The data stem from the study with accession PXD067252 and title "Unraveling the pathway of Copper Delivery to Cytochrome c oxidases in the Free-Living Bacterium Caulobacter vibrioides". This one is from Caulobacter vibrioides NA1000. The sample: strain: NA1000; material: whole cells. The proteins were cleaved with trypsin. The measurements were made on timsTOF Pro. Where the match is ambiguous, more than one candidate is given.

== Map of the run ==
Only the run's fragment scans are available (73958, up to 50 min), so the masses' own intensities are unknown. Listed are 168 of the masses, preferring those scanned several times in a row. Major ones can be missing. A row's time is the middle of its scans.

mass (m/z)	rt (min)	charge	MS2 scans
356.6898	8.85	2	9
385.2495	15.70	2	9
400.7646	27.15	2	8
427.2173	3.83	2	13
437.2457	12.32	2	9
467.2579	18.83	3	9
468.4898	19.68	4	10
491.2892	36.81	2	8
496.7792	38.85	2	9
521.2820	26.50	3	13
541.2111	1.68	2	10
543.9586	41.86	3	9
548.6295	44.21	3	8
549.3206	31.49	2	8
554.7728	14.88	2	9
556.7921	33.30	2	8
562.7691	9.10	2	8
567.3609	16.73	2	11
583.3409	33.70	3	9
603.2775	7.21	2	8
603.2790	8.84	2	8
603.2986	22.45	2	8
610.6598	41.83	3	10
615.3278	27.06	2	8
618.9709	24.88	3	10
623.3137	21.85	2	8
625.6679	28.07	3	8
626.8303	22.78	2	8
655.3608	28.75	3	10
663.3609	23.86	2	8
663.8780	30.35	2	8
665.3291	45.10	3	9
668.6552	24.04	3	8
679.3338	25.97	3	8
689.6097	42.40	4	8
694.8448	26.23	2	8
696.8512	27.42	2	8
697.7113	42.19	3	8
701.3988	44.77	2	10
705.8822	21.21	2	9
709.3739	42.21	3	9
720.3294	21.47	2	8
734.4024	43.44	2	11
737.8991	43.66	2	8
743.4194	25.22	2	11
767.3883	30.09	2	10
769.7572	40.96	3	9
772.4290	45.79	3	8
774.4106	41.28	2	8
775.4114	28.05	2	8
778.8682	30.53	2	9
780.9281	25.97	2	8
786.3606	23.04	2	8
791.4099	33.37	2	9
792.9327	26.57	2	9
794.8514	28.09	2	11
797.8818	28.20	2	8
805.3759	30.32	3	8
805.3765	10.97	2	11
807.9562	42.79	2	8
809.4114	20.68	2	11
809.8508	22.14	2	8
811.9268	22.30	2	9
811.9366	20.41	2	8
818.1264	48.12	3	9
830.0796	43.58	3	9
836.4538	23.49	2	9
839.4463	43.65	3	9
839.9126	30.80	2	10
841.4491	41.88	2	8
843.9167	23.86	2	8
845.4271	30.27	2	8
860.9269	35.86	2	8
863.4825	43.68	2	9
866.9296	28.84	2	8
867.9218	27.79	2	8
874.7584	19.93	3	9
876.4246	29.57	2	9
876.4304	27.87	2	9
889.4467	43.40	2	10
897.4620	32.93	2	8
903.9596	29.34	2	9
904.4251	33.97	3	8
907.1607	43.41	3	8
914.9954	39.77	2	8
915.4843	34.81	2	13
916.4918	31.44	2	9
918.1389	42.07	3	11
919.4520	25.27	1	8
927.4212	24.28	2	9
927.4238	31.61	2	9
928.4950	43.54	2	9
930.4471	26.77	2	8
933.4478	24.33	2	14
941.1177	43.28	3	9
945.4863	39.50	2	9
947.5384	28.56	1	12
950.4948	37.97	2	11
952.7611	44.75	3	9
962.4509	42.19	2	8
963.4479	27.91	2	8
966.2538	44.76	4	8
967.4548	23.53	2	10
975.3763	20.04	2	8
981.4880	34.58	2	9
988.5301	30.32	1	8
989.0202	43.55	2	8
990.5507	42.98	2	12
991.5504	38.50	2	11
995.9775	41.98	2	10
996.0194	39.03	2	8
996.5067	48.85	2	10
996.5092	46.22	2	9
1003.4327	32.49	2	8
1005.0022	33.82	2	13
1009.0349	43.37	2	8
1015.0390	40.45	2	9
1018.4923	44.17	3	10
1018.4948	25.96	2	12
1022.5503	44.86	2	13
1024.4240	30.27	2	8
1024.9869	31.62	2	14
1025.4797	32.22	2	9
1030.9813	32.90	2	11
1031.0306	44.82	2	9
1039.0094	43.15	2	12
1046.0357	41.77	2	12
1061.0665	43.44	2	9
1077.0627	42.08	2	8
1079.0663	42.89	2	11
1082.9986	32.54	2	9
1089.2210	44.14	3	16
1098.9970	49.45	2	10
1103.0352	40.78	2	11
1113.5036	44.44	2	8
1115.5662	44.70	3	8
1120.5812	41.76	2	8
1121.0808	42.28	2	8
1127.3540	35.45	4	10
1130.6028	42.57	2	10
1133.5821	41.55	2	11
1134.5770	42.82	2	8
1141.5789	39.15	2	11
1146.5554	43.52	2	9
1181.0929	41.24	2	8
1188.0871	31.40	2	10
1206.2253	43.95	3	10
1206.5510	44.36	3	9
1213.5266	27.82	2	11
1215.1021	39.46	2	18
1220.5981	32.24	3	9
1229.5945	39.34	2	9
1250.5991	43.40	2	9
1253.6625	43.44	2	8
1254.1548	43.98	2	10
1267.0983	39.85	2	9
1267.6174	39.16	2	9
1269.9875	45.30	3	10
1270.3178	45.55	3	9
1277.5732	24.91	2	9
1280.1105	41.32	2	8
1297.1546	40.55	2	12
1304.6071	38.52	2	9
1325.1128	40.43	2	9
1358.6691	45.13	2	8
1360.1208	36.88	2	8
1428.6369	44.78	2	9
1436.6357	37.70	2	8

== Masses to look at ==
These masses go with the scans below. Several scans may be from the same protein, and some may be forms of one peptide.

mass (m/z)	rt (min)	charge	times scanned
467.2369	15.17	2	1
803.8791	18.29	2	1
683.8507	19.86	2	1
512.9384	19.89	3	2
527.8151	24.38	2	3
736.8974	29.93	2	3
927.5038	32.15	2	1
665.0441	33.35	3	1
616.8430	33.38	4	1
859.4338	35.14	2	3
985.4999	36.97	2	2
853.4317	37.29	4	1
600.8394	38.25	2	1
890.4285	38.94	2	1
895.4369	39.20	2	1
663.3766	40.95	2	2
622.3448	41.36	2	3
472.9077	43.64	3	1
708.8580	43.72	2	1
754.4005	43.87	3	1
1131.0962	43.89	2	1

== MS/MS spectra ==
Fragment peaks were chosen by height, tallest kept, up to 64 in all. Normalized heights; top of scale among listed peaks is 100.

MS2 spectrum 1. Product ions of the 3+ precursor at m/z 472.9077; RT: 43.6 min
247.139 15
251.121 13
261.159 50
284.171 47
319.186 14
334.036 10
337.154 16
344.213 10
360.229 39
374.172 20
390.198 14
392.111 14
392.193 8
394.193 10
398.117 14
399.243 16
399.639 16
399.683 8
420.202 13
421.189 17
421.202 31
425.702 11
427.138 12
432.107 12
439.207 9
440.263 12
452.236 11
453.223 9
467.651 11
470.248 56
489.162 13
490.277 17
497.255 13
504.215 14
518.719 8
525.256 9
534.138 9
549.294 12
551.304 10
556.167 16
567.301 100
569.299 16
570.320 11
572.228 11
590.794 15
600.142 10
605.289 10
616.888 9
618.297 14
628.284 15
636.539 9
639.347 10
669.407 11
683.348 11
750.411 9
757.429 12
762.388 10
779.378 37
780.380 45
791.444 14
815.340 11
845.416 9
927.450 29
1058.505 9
Peaks accounted for: 284.171 -> y(2)+, 360.229 -> b(3)+, 390.198 -> y(6)++, 452.236 -> y(3)-H2O+, 453.223 -> y(3)-NH3+, 470.248 -> y(3)+, 549.294 -> y(4)-H2O+, 567.301 -> y(4)+, 779.378 -> y(6)+
Best candidate: VFIMFPDPWHK
Probability correct: 99%

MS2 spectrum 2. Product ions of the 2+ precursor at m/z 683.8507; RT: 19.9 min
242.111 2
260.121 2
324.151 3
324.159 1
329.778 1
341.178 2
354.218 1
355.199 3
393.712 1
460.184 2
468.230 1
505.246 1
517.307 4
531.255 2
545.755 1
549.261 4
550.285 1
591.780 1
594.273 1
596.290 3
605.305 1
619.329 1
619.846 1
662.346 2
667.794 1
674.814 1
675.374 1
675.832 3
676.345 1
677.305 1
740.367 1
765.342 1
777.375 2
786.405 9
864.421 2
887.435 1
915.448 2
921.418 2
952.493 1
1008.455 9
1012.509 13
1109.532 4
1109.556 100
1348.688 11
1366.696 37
Peaks accounted for: 355.199 -> b(3)+, 393.712 -> y(8)++, 517.307 -> y(5)+, 619.329 -> y(12)++, 786.405 -> y(8)+, 915.448 -> y(9)+, 1012.509 -> y(10)+, 1109.556 -> y(11)+, 1366.696 -> parent+
Best candidate: EKPPEPGDTAVAR
Probability correct: 99%

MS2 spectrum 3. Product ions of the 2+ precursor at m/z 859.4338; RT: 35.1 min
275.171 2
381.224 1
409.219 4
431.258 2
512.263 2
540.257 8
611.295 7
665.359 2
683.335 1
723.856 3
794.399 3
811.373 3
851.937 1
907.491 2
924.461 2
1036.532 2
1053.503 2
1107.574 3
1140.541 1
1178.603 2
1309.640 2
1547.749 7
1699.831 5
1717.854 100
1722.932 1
Peaks accounted for: 275.171 -> y(2)+, 381.224 -> a(4)+, 409.219 -> b(4)+, 431.258 -> y(4)+, 512.263 -> a(5)+, 540.257 -> b(5)+, 611.295 -> b(6)+, 665.359 -> y(6)+, 723.856 -> y(13)++, 794.399 -> y(7)+, 811.373 -> b(8)+, 907.491 -> y(8)+, 924.461 -> b(9)+, 1036.532 -> y(9)+, 1053.503 -> b(10)+, 1107.574 -> y(10)+, 1140.541 -> b(11)+, 1178.603 -> y(11)+, 1309.640 -> y(12)+, 1547.749 -> y(14)+, 1717.854 -> parent+
Best candidate: AVTHMAAELESFGVQK
Probability correct: 99%

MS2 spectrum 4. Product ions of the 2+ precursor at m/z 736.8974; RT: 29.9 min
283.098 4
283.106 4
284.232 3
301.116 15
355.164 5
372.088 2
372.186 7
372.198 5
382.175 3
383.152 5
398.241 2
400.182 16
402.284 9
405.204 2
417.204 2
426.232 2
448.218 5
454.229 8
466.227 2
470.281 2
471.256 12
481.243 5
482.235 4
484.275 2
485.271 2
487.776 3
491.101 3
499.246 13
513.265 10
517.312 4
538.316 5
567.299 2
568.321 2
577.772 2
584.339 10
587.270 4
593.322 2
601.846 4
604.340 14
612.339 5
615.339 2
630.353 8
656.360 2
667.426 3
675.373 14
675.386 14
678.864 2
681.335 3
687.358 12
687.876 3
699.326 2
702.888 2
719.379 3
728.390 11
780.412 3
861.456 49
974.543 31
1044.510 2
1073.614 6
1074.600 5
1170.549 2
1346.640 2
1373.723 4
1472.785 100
Peaks accounted for: 301.116 -> int(N[+0.9840]GQ), 372.186 -> a(4)+, 382.175 -> b(4)-H2O+, 383.152 -> b(4)-NH3+, 398.241 -> int(GQVI), 400.182 -> b(4)+, 402.284 -> y(3)+, 471.256 -> a(5)+, 481.243 -> b(5)-H2O+, 487.776 -> y(8)++, 499.246 -> b(5)+, 517.312 -> y(4)+, 584.339 -> a(6)+, 604.340 -> y(5)+, 612.339 -> b(6)+, 675.373 -> y(6)+, 687.358 -> y(12)++, 728.390 -> parent-NH3++, 780.412 -> b(7)-H2O+, 861.456 -> y(7)+, 974.543 -> y(8)+, 1073.614 -> y(9)+, 1373.723 -> y(12)+, 1472.785 -> parent+
Best candidate: VN[+0.9840]GQVIWASDVKR
Probability correct: 65%
Other possibilities: VNGQ[+0.9840]VIWASDVKR [20%]
The fragments leave the site open.

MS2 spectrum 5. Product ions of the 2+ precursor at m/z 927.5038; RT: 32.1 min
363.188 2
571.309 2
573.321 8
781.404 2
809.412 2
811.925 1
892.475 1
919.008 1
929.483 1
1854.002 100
Peaks accounted for: 363.188 -> y(3)+, 571.309 -> b(5)+, 573.321 -> y(5)+, 809.412 -> b(7)+, 919.008 -> parent-NH3++, 1854.002 -> parent+
Best candidate: AKEEITHPYVIPLESK
Probability correct: 90%

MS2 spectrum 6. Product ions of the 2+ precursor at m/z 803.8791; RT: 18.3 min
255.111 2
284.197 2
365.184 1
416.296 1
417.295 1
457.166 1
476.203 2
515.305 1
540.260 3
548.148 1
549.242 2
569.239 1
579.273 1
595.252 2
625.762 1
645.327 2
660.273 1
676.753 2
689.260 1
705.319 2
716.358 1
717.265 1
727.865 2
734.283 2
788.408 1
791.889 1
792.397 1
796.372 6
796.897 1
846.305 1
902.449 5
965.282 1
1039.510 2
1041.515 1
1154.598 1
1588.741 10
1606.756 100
Peaks accounted for: 416.296 -> y(3)+, 645.327 -> y(10)++, 705.319 -> b(6)+, 788.408 -> y(6)+, 902.449 -> y(7)+, 1039.510 -> y(8)+, 1606.756 -> parent+
Best candidate: MGEHLHNC[+57.0215]PDLKR
Probability correct: 90%

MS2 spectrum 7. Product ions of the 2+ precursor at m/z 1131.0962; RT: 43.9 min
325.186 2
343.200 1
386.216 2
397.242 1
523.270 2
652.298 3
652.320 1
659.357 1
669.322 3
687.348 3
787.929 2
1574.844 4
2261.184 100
Peaks accounted for: 325.186 -> b(3)-H2O+, 343.200 -> b(3)+, 386.216 -> y(3)+, 523.270 -> y(4)+, 652.320 -> y(5)+, 659.357 -> a(7)+, 687.348 -> b(7)+, 787.929 -> y(13)++, 1574.844 -> y(13)+, 2261.184 -> parent+
Best candidate: LTQMGGVPTIAWQIIEHPNR
Probability correct: 90%

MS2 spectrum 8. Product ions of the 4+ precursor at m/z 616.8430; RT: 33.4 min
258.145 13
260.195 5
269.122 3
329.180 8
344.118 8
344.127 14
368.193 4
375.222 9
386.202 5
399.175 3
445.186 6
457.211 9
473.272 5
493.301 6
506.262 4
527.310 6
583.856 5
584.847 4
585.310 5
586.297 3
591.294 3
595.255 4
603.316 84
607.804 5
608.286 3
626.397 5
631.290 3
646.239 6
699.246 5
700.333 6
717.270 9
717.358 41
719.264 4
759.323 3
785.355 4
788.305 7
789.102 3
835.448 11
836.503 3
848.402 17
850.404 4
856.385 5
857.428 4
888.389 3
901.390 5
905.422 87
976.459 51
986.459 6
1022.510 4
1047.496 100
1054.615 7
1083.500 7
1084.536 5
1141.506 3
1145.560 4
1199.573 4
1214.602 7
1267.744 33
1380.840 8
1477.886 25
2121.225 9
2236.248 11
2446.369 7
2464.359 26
Peaks accounted for: 493.301 -> y(13)+++, 527.310 -> y(9)++, 583.856 -> y(10)++, 626.397 -> y(5)+, 789.102 -> y(20)+++, 836.503 -> y(7)-NH3+, 1084.536 -> b(9)+, 1267.744 -> y(11)+, 1380.840 -> y(12)+, 1477.886 -> y(13)+, 2121.225 -> y(18)+, 2236.248 -> y(19)+, 2464.359 -> parent+
Best candidate: VEDKRTEEPITLEAARPQIIR
Probability correct: 90%
Probable co-eluting peptide: SVAAGMNPMDLK, 2+, precursor 617.30. Ions: 258.145 -> b(3)+, 260.195 -> y(2)+, 329.180 -> b(4)+, 375.222 -> y(3)+, 386.202 -> b(5)+, 506.262 -> y(4)+, 603.316 -> y(5)+, 631.290 -> b(7)+, 717.358 -> y(6)+, 848.402 -> y(7)+, 905.422 -> y(8)+, 976.459 -> y(9)+, 1047.496 -> y(10)+

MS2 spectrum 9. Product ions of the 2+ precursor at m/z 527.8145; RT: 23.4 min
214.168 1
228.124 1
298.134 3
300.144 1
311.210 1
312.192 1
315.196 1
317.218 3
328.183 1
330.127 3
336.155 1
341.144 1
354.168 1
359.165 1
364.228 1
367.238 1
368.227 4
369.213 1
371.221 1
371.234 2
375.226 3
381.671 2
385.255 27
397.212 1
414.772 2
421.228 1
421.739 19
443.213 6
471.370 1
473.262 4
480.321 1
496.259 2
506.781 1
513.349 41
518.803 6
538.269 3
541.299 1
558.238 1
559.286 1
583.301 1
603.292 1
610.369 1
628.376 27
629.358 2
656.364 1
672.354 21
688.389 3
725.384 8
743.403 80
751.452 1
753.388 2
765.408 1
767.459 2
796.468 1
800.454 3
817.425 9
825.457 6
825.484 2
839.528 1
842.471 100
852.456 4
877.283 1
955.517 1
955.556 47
Peaks accounted for: 328.183 -> int(LVD), 330.127 -> int(VDD), 368.227 -> y(3)-NH3+, 385.255 -> y(3)+, 421.739 -> y(7)++, 443.213 -> int(LVDD), 513.349 -> y(4)+, 610.369 -> y(5)-H2O+, 628.376 -> y(5)+, 743.403 -> y(6)+, 842.471 -> y(7)+, 955.556 -> y(8)+
Best candidate: VLVDDKPLR
Probability correct: 99%

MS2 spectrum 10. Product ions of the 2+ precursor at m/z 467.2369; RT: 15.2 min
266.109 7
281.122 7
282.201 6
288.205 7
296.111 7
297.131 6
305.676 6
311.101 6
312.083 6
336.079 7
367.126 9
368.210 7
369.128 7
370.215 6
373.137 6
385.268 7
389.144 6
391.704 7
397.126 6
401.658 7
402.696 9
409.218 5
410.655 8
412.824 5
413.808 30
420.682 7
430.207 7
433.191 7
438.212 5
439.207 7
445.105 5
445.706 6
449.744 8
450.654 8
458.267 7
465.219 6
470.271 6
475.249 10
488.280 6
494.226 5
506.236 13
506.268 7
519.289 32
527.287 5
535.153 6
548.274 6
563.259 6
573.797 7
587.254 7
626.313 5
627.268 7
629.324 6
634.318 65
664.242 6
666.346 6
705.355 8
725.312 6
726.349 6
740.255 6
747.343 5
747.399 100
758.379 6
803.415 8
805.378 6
Peaks accounted for: no assignments
Best candidate: no reliable match

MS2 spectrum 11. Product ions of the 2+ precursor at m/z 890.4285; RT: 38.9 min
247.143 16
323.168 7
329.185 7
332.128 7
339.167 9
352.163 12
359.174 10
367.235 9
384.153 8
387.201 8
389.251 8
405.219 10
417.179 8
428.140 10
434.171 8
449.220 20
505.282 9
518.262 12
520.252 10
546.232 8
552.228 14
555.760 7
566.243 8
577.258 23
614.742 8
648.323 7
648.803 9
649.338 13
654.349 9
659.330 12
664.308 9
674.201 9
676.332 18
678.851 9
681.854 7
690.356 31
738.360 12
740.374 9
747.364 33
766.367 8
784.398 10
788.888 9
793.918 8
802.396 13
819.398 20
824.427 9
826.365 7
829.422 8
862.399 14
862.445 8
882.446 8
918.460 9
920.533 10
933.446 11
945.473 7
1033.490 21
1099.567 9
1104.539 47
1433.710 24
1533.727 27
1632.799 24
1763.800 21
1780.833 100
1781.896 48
Peaks accounted for: 247.143 -> b(2)+, 387.201 -> b(4)-H2O+, 405.219 -> b(4)+, 417.179 -> int(VADM), 520.252 -> y(4)+, 577.258 -> b(6)+, 676.332 -> b(7)+, 690.356 -> y(6)+, 747.364 -> b(8)+, 819.398 -> y(7)+, 862.399 -> b(9)+, 918.460 -> y(8)+, 1033.490 -> y(9)+, 1104.539 -> y(10)+, 1533.727 -> y(15)+, 1632.799 -> y(16)+
Best candidate: FVASGDVADVEVADMVR
Probability correct: 99%

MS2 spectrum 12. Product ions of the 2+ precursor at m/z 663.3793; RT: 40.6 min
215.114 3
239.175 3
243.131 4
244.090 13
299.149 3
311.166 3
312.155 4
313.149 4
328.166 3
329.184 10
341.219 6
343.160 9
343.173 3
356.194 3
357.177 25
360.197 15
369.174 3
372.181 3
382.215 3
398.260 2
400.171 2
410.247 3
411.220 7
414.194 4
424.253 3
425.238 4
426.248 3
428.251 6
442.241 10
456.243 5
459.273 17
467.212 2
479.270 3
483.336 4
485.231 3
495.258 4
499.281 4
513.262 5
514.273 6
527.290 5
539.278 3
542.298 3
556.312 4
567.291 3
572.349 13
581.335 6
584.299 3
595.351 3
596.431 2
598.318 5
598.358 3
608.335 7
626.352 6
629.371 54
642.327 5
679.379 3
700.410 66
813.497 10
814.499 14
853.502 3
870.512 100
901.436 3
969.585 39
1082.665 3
Peaks accounted for: 215.114 -> y(2)-NH3+, 243.131 -> int(EI), 244.090 -> b(3)+, 329.184 -> a(4)+, 341.219 -> int(VGLA), 343.173 -> y(4)-NH3+, 357.177 -> b(4)+, 360.197 -> y(4)+, 428.251 -> a(5)+, 442.241 -> y(5)-NH3+, 456.243 -> b(5)+, 459.273 -> y(5)+, 495.258 -> b(6)-H2O+, 513.262 -> b(6)+, 572.349 -> y(6)+, 598.358 -> a(7)+, 608.335 -> b(7)-H2O+, 626.352 -> b(7)+, 629.371 -> y(7)+, 679.379 -> b(8)-H2O+, 700.410 -> y(8)+, 813.497 -> y(9)+, 853.502 -> y(10)-NH3+, 870.512 -> y(10)+, 969.585 -> y(11)+, 1082.665 -> y(12)+
Best candidate: GGEIVGLAGLVGAGR
Probability correct: 99%

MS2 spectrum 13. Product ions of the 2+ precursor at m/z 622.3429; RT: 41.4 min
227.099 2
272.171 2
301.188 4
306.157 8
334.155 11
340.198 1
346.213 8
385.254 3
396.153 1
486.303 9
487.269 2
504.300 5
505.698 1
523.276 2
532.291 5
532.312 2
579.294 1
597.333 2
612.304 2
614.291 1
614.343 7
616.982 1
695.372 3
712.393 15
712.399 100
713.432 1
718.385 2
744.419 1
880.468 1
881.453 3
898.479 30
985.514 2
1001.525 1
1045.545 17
Peaks accounted for: 272.171 -> y(2)+, 306.157 -> int(FW-CO), 334.155 -> int(FW), 346.213 -> b(3)+, 385.254 -> y(3)+, 486.303 -> y(4)+, 504.300 -> a(4)+, 523.276 -> y(8)++, 532.291 -> b(4)+, 597.333 -> y(5)-H2O+, 695.372 -> y(6)-NH3+, 712.399 -> y(6)+, 880.468 -> y(7)-H2O+, 881.453 -> y(7)-NH3+, 898.479 -> y(7)+, 1045.545 -> y(8)+
Best candidate: VVFWPETLPR
Probability correct: 99%

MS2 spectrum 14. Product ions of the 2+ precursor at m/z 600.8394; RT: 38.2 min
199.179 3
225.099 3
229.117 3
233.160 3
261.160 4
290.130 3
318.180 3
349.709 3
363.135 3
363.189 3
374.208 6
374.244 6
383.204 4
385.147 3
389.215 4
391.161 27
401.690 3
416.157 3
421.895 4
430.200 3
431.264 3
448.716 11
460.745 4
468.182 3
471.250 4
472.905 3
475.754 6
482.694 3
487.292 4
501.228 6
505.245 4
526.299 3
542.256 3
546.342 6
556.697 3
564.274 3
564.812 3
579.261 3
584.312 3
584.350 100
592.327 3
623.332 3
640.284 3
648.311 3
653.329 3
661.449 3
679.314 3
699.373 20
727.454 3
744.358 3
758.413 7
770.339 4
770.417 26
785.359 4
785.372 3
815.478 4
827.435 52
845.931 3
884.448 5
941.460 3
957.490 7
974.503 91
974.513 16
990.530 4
Peaks accounted for: 199.179 -> a(2)+, 261.160 -> int(IF), 318.180 -> int(IFG), 374.208 -> y(4)+, 374.244 -> b(3)+, 389.215 -> int(IFGA), 391.161 -> int(FGAD), 431.264 -> b(4)+, 487.292 -> y(5)+, 584.350 -> y(6)+, 592.327 -> parent-NH3++, 699.373 -> y(7)+, 770.417 -> y(8)+, 827.435 -> y(9)+, 957.490 -> y(10)-NH3+, 974.503 -> y(10)+
Best candidate: LIFGADPIAAGR
Probability correct: 99%

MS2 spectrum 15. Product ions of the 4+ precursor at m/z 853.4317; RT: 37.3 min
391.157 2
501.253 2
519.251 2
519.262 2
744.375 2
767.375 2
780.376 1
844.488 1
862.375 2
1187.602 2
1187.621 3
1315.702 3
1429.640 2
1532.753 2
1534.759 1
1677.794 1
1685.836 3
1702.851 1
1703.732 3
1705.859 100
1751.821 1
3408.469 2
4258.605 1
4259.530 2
Peaks accounted for: no assignments
Best candidate: unidentified

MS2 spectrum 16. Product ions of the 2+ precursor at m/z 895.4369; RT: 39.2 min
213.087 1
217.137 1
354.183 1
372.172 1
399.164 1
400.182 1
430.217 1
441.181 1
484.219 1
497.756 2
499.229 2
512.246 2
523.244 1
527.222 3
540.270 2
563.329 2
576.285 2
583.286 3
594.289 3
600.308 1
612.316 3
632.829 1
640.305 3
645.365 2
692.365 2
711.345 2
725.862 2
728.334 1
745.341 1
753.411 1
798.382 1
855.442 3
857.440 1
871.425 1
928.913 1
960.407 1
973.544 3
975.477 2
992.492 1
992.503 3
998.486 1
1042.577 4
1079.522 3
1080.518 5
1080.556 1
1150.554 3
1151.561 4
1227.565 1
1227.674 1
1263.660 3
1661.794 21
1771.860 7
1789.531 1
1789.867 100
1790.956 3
Peaks accounted for: 399.164 -> int(PDW), 499.229 -> a(5)+, 512.246 -> int(PDWL), 527.222 -> b(5)+, 540.270 -> y(8)++, 563.329 -> y(4)+, 583.286 -> int(PDWLA), 612.316 -> a(6)+, 640.305 -> b(6)+, 692.365 -> y(5)+, 711.345 -> b(7)+, 798.382 -> b(8)+, 855.442 -> y(6)+, 975.477 -> y(7)-NH3+, 992.492 -> y(7)+, 1079.522 -> y(8)+, 1150.554 -> y(9)+, 1151.561 -> y(9)+ isotope, 1227.565 -> b(11)+, 1263.660 -> y(10)+, 1661.794 -> y(13)+, 1789.867 -> parent+
Best candidate: GAPDWLASHYEFQIR
Probability correct: 99%

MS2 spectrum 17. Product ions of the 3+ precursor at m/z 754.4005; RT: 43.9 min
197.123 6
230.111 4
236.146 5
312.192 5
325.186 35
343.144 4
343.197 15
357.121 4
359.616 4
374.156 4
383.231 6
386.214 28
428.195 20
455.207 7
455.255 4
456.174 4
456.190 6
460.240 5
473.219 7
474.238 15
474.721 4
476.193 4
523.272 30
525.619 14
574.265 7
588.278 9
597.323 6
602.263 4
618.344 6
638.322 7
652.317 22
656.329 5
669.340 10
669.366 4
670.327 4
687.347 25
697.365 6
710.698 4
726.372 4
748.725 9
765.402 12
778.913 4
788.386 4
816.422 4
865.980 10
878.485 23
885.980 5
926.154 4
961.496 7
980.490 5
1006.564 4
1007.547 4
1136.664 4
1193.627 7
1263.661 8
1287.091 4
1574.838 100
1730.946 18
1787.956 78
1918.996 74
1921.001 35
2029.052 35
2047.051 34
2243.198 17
Same neutral mass as scan 7, in a different charge state and at about the same time. Recurring here: that scan's b(3)+, b(7)+, y(3)+, y(4)+, y(5)+ and y(13)+.
Peaks accounted for: 312.192 -> int(PTI), 325.186 -> b(3)-H2O+, 343.197 -> b(3)+, 383.231 -> int(PTIA), 386.214 -> y(3)+, 474.238 -> b(4)+, 523.272 -> y(4)+, 588.278 -> b(6)+, 652.317 -> y(5)+, 669.340 -> b(7)-H2O+, 670.327 -> b(7)-NH3+, 687.347 -> b(7)+, 697.365 -> int(PTIAWQ), 748.725 -> parent-NH3+++, 765.402 -> y(6)+, 778.913 -> y(13)-H2O++, 865.980 -> y(15)++, 878.485 -> y(7)+, 885.980 -> y(16)-NH3++, 1263.661 -> y(10)+, 1574.838 -> y(13)+, 1730.946 -> y(15)+, 1787.956 -> y(16)+, 1918.996 -> y(17)+, 2029.052 -> y(18)-H2O+, 2047.051 -> y(18)+
Best candidate: LTQMGGVPTIAWQIIEHPNR
Probability correct: 99%

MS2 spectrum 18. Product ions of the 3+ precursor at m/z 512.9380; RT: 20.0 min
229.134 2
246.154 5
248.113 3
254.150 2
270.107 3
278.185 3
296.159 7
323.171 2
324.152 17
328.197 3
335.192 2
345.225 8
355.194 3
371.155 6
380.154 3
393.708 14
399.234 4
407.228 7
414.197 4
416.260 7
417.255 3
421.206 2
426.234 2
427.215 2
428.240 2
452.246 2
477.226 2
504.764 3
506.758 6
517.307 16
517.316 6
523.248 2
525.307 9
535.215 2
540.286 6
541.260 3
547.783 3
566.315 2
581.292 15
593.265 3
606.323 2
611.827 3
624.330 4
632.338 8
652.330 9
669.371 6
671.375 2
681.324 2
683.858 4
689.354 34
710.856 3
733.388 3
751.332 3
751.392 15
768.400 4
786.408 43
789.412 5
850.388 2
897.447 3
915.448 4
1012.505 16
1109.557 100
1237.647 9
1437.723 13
Relative to scan 2, the neutral mass is about 170.11 Da heavier. Recurring here: scan 2's y(5)+, y(8)+, y(8)++, y(9)+, y(10)+ and y(11)+. Moved by the same mass: scan 2's b(3)+ to 525.307 (b(5)+ here).
Peaks accounted for: 246.154 -> y(2)+, 254.150 -> b(5)-H2O++, 270.107 -> int(PGD), 324.152 -> int(PPE), 328.197 -> y(3)-NH3+, 345.225 -> y(3)+, 355.194 -> int(EKP), 371.155 -> int(PGDT), 393.708 -> y(8)++, 399.234 -> y(4)-NH3+, 416.260 -> y(4)+, 421.206 -> int(PPEP), 426.234 -> int(AEKP), 452.246 -> int(EKPP), 506.758 -> y(10)++, 517.307 -> y(5)+, 525.307 -> b(5)+, 541.260 -> int(PGDTAV), 632.338 -> y(6)+, 683.858 -> y(13)++, 689.354 -> y(7)+, 710.856 -> y(14)-NH3++, 733.388 -> b(7)-H2O+, 751.392 -> b(7)+, 768.400 -> y(8)-H2O+, 786.408 -> y(8)+, 897.447 -> y(9)-H2O+, 915.448 -> y(9)+, 1012.505 -> y(10)+, 1109.557 -> y(11)+, 1237.647 -> y(12)+, 1437.723 -> y(14)+
Best candidate: VAEKPPEPGDTAVAR
Probability correct: 99%

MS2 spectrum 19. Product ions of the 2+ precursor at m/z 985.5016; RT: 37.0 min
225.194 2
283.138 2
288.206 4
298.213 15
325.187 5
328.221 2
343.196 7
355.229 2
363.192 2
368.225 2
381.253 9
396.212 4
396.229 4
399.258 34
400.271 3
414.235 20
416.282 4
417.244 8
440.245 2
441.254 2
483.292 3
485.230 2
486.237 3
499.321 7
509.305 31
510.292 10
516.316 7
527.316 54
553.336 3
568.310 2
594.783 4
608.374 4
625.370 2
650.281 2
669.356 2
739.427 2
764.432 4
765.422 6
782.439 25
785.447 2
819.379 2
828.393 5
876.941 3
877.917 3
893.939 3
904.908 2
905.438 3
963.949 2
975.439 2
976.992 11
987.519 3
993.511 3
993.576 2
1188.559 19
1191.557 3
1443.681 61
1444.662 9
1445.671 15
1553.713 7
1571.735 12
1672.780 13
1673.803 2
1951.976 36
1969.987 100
Peaks accounted for: 283.138 -> int(QPG), 288.206 -> y(2)+, 298.213 -> b(3)+, 325.187 -> int(ITQ-H2O), 328.221 -> int(LIT), 343.196 -> int(ITQ), 381.253 -> b(4)-H2O+, 399.258 -> b(4)+, 417.244 -> y(3)+, 499.321 -> a(5)+, 509.305 -> b(5)-H2O+, 510.292 -> b(5)-NH3+, 516.316 -> y(4)+, 527.316 -> b(5)+, 594.783 -> y(10)++, 764.432 -> b(8)-H2O+, 765.422 -> b(8)-NH3+, 782.439 -> b(8)+, 828.393 -> y(15)-NH3++, 905.438 -> y(7)+, 976.992 -> parent-NH3++, 1188.559 -> y(10)+, 1443.681 -> y(13)+, 1553.713 -> y(14)-H2O+, 1571.735 -> y(14)+, 1672.780 -> y(15)+, 1969.987 -> parent+
Best candidate: ALITQPGTPGEMEEVEIR
Probability correct: 90%

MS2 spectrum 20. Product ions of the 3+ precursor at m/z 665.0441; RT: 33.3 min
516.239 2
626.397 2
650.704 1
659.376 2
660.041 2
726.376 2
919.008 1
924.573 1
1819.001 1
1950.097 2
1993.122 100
Peaks accounted for: 516.239 -> b(4)+, 626.397 -> y(5)+, 726.376 -> b(6)+, 919.008 -> y(16)++, 924.573 -> y(8)+, 1819.001 -> b(16)+, 1993.122 -> parent+
Best candidate: RTEEPITLEAARPQIIR
Probability correct: 90%

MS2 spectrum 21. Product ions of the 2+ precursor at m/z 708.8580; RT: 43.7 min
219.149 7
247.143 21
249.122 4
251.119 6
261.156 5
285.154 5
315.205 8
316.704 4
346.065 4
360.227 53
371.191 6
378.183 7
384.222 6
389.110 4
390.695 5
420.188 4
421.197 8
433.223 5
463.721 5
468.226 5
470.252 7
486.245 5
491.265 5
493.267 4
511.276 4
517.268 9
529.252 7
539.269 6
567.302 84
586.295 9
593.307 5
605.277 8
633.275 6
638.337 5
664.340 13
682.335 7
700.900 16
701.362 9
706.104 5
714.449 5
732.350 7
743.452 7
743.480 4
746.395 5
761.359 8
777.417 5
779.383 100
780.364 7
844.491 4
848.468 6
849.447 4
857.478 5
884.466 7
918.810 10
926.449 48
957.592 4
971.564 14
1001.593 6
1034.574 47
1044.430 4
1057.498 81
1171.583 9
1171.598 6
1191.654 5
Same neutral mass as scan 1, in a different charge state and at about the same time. Recurring here: that scan's b(3)+, y(3)+, y(4)+ and y(6)+.
Peaks accounted for: 219.149 -> a(2)+, 247.143 -> b(2)+, 360.227 -> b(3)+, 421.197 -> int(PWH), 463.721 -> y(7)++, 470.252 -> y(3)+, 491.265 -> b(4)+, 529.252 -> y(8)++, 539.269 -> int(FIMF), 567.302 -> y(4)+, 633.275 -> int(PDPWH), 638.337 -> b(5)+, 682.335 -> y(5)+, 761.359 -> y(6)-H2O+, 779.383 -> y(6)+, 926.449 -> y(7)+, 1057.498 -> y(8)+
Best candidate: VFIMFPDPWHK
Probability correct: 99%

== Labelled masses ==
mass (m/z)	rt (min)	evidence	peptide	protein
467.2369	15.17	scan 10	unknown	-
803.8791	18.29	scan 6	MGEHLHNC[+57.0215]PDLKR	3-methylmercaptopropionyl-CoA ligase (A0A0H3C6D9)
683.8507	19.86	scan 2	EKPPEPGDTAVAR	Parvulin-like PPIase (A0A0H3CAX1)
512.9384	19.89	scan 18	VAEKPPEPGDTAVAR	Parvulin-like PPIase (A0A0H3CAX1)
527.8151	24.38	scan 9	VLVDDKPLR	iatA
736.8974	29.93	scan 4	VN[+0.9840]GQVIWASDVKR (site uncertain)	Parvulin-like PPIase (A0A0H3CAX1)
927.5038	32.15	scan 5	AKEEITHPYVIPLESK	3-methylmercaptopropionyl-CoA ligase (A0A0H3C6D9)
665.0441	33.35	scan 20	RTEEPITLEAARPQIIR	Parvulin-like PPIase (A0A0H3CAX1)
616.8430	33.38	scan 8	VEDKRTEEPITLEAARPQIIR	Parvulin-like PPIase (A0A0H3CAX1)
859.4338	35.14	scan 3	AVTHMAAELESFGVQK	3-methylmercaptopropionyl-CoA ligase (A0A0H3C6D9)
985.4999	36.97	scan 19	ALITQPGTPGEMEEVEIR	3-methylmercaptopropionyl-CoA ligase (A0A0H3C6D9)
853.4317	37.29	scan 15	unknown	-
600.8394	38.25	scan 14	LIFGADPIAAGR	iatA
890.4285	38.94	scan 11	FVASGDVADVEVADMVR	iatA
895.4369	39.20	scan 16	GAPDWLASHYEFQIR	Conserved hypothetical membrane protein (A0A0H3C5U4)
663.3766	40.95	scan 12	GGEIVGLAGLVGAGR	iatA
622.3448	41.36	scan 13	VVFWPETLPR	3-methylmercaptopropionyl-CoA ligase (A0A0H3C6D9)
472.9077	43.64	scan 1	VFIMFPDPWHK	trmB
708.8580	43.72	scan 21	VFIMFPDPWHK	trmB
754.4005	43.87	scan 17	LTQMGGVPTIAWQIIEHPNR	3-methylmercaptopropionyl-CoA ligase (A0A0H3C6D9)
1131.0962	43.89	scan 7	LTQMGGVPTIAWQIIEHPNR	3-methylmercaptopropionyl-CoA ligase (A0A0H3C6D9)

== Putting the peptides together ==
- Scans 2, 4, 8, 18 and 20: 5 peptides of Parvulin-like PPIase (CCNA_03163, A0A0H3CAX1). These scans cover residues 30-57 and 238-258 of its 323 residues.
- Scans 3, 5, 6, 7, 13, 17 and 19: 6 peptides of 3-methylmercaptopropionyl-CoA ligase (CCNA_01382, A0A0H3C6D9). These scans cover residues 21-38, 83-98, 160-172, 178-193, 321-340 and 556-565 of its 583 residues.
- Scans 9, 11, 12 and 14: 4 peptides of Inositol transport ATP-binding protein IatA (iatA, A0A0H3C4W6). These scans cover residues 218-234, 284-298 and 304-324 of its 515 residues.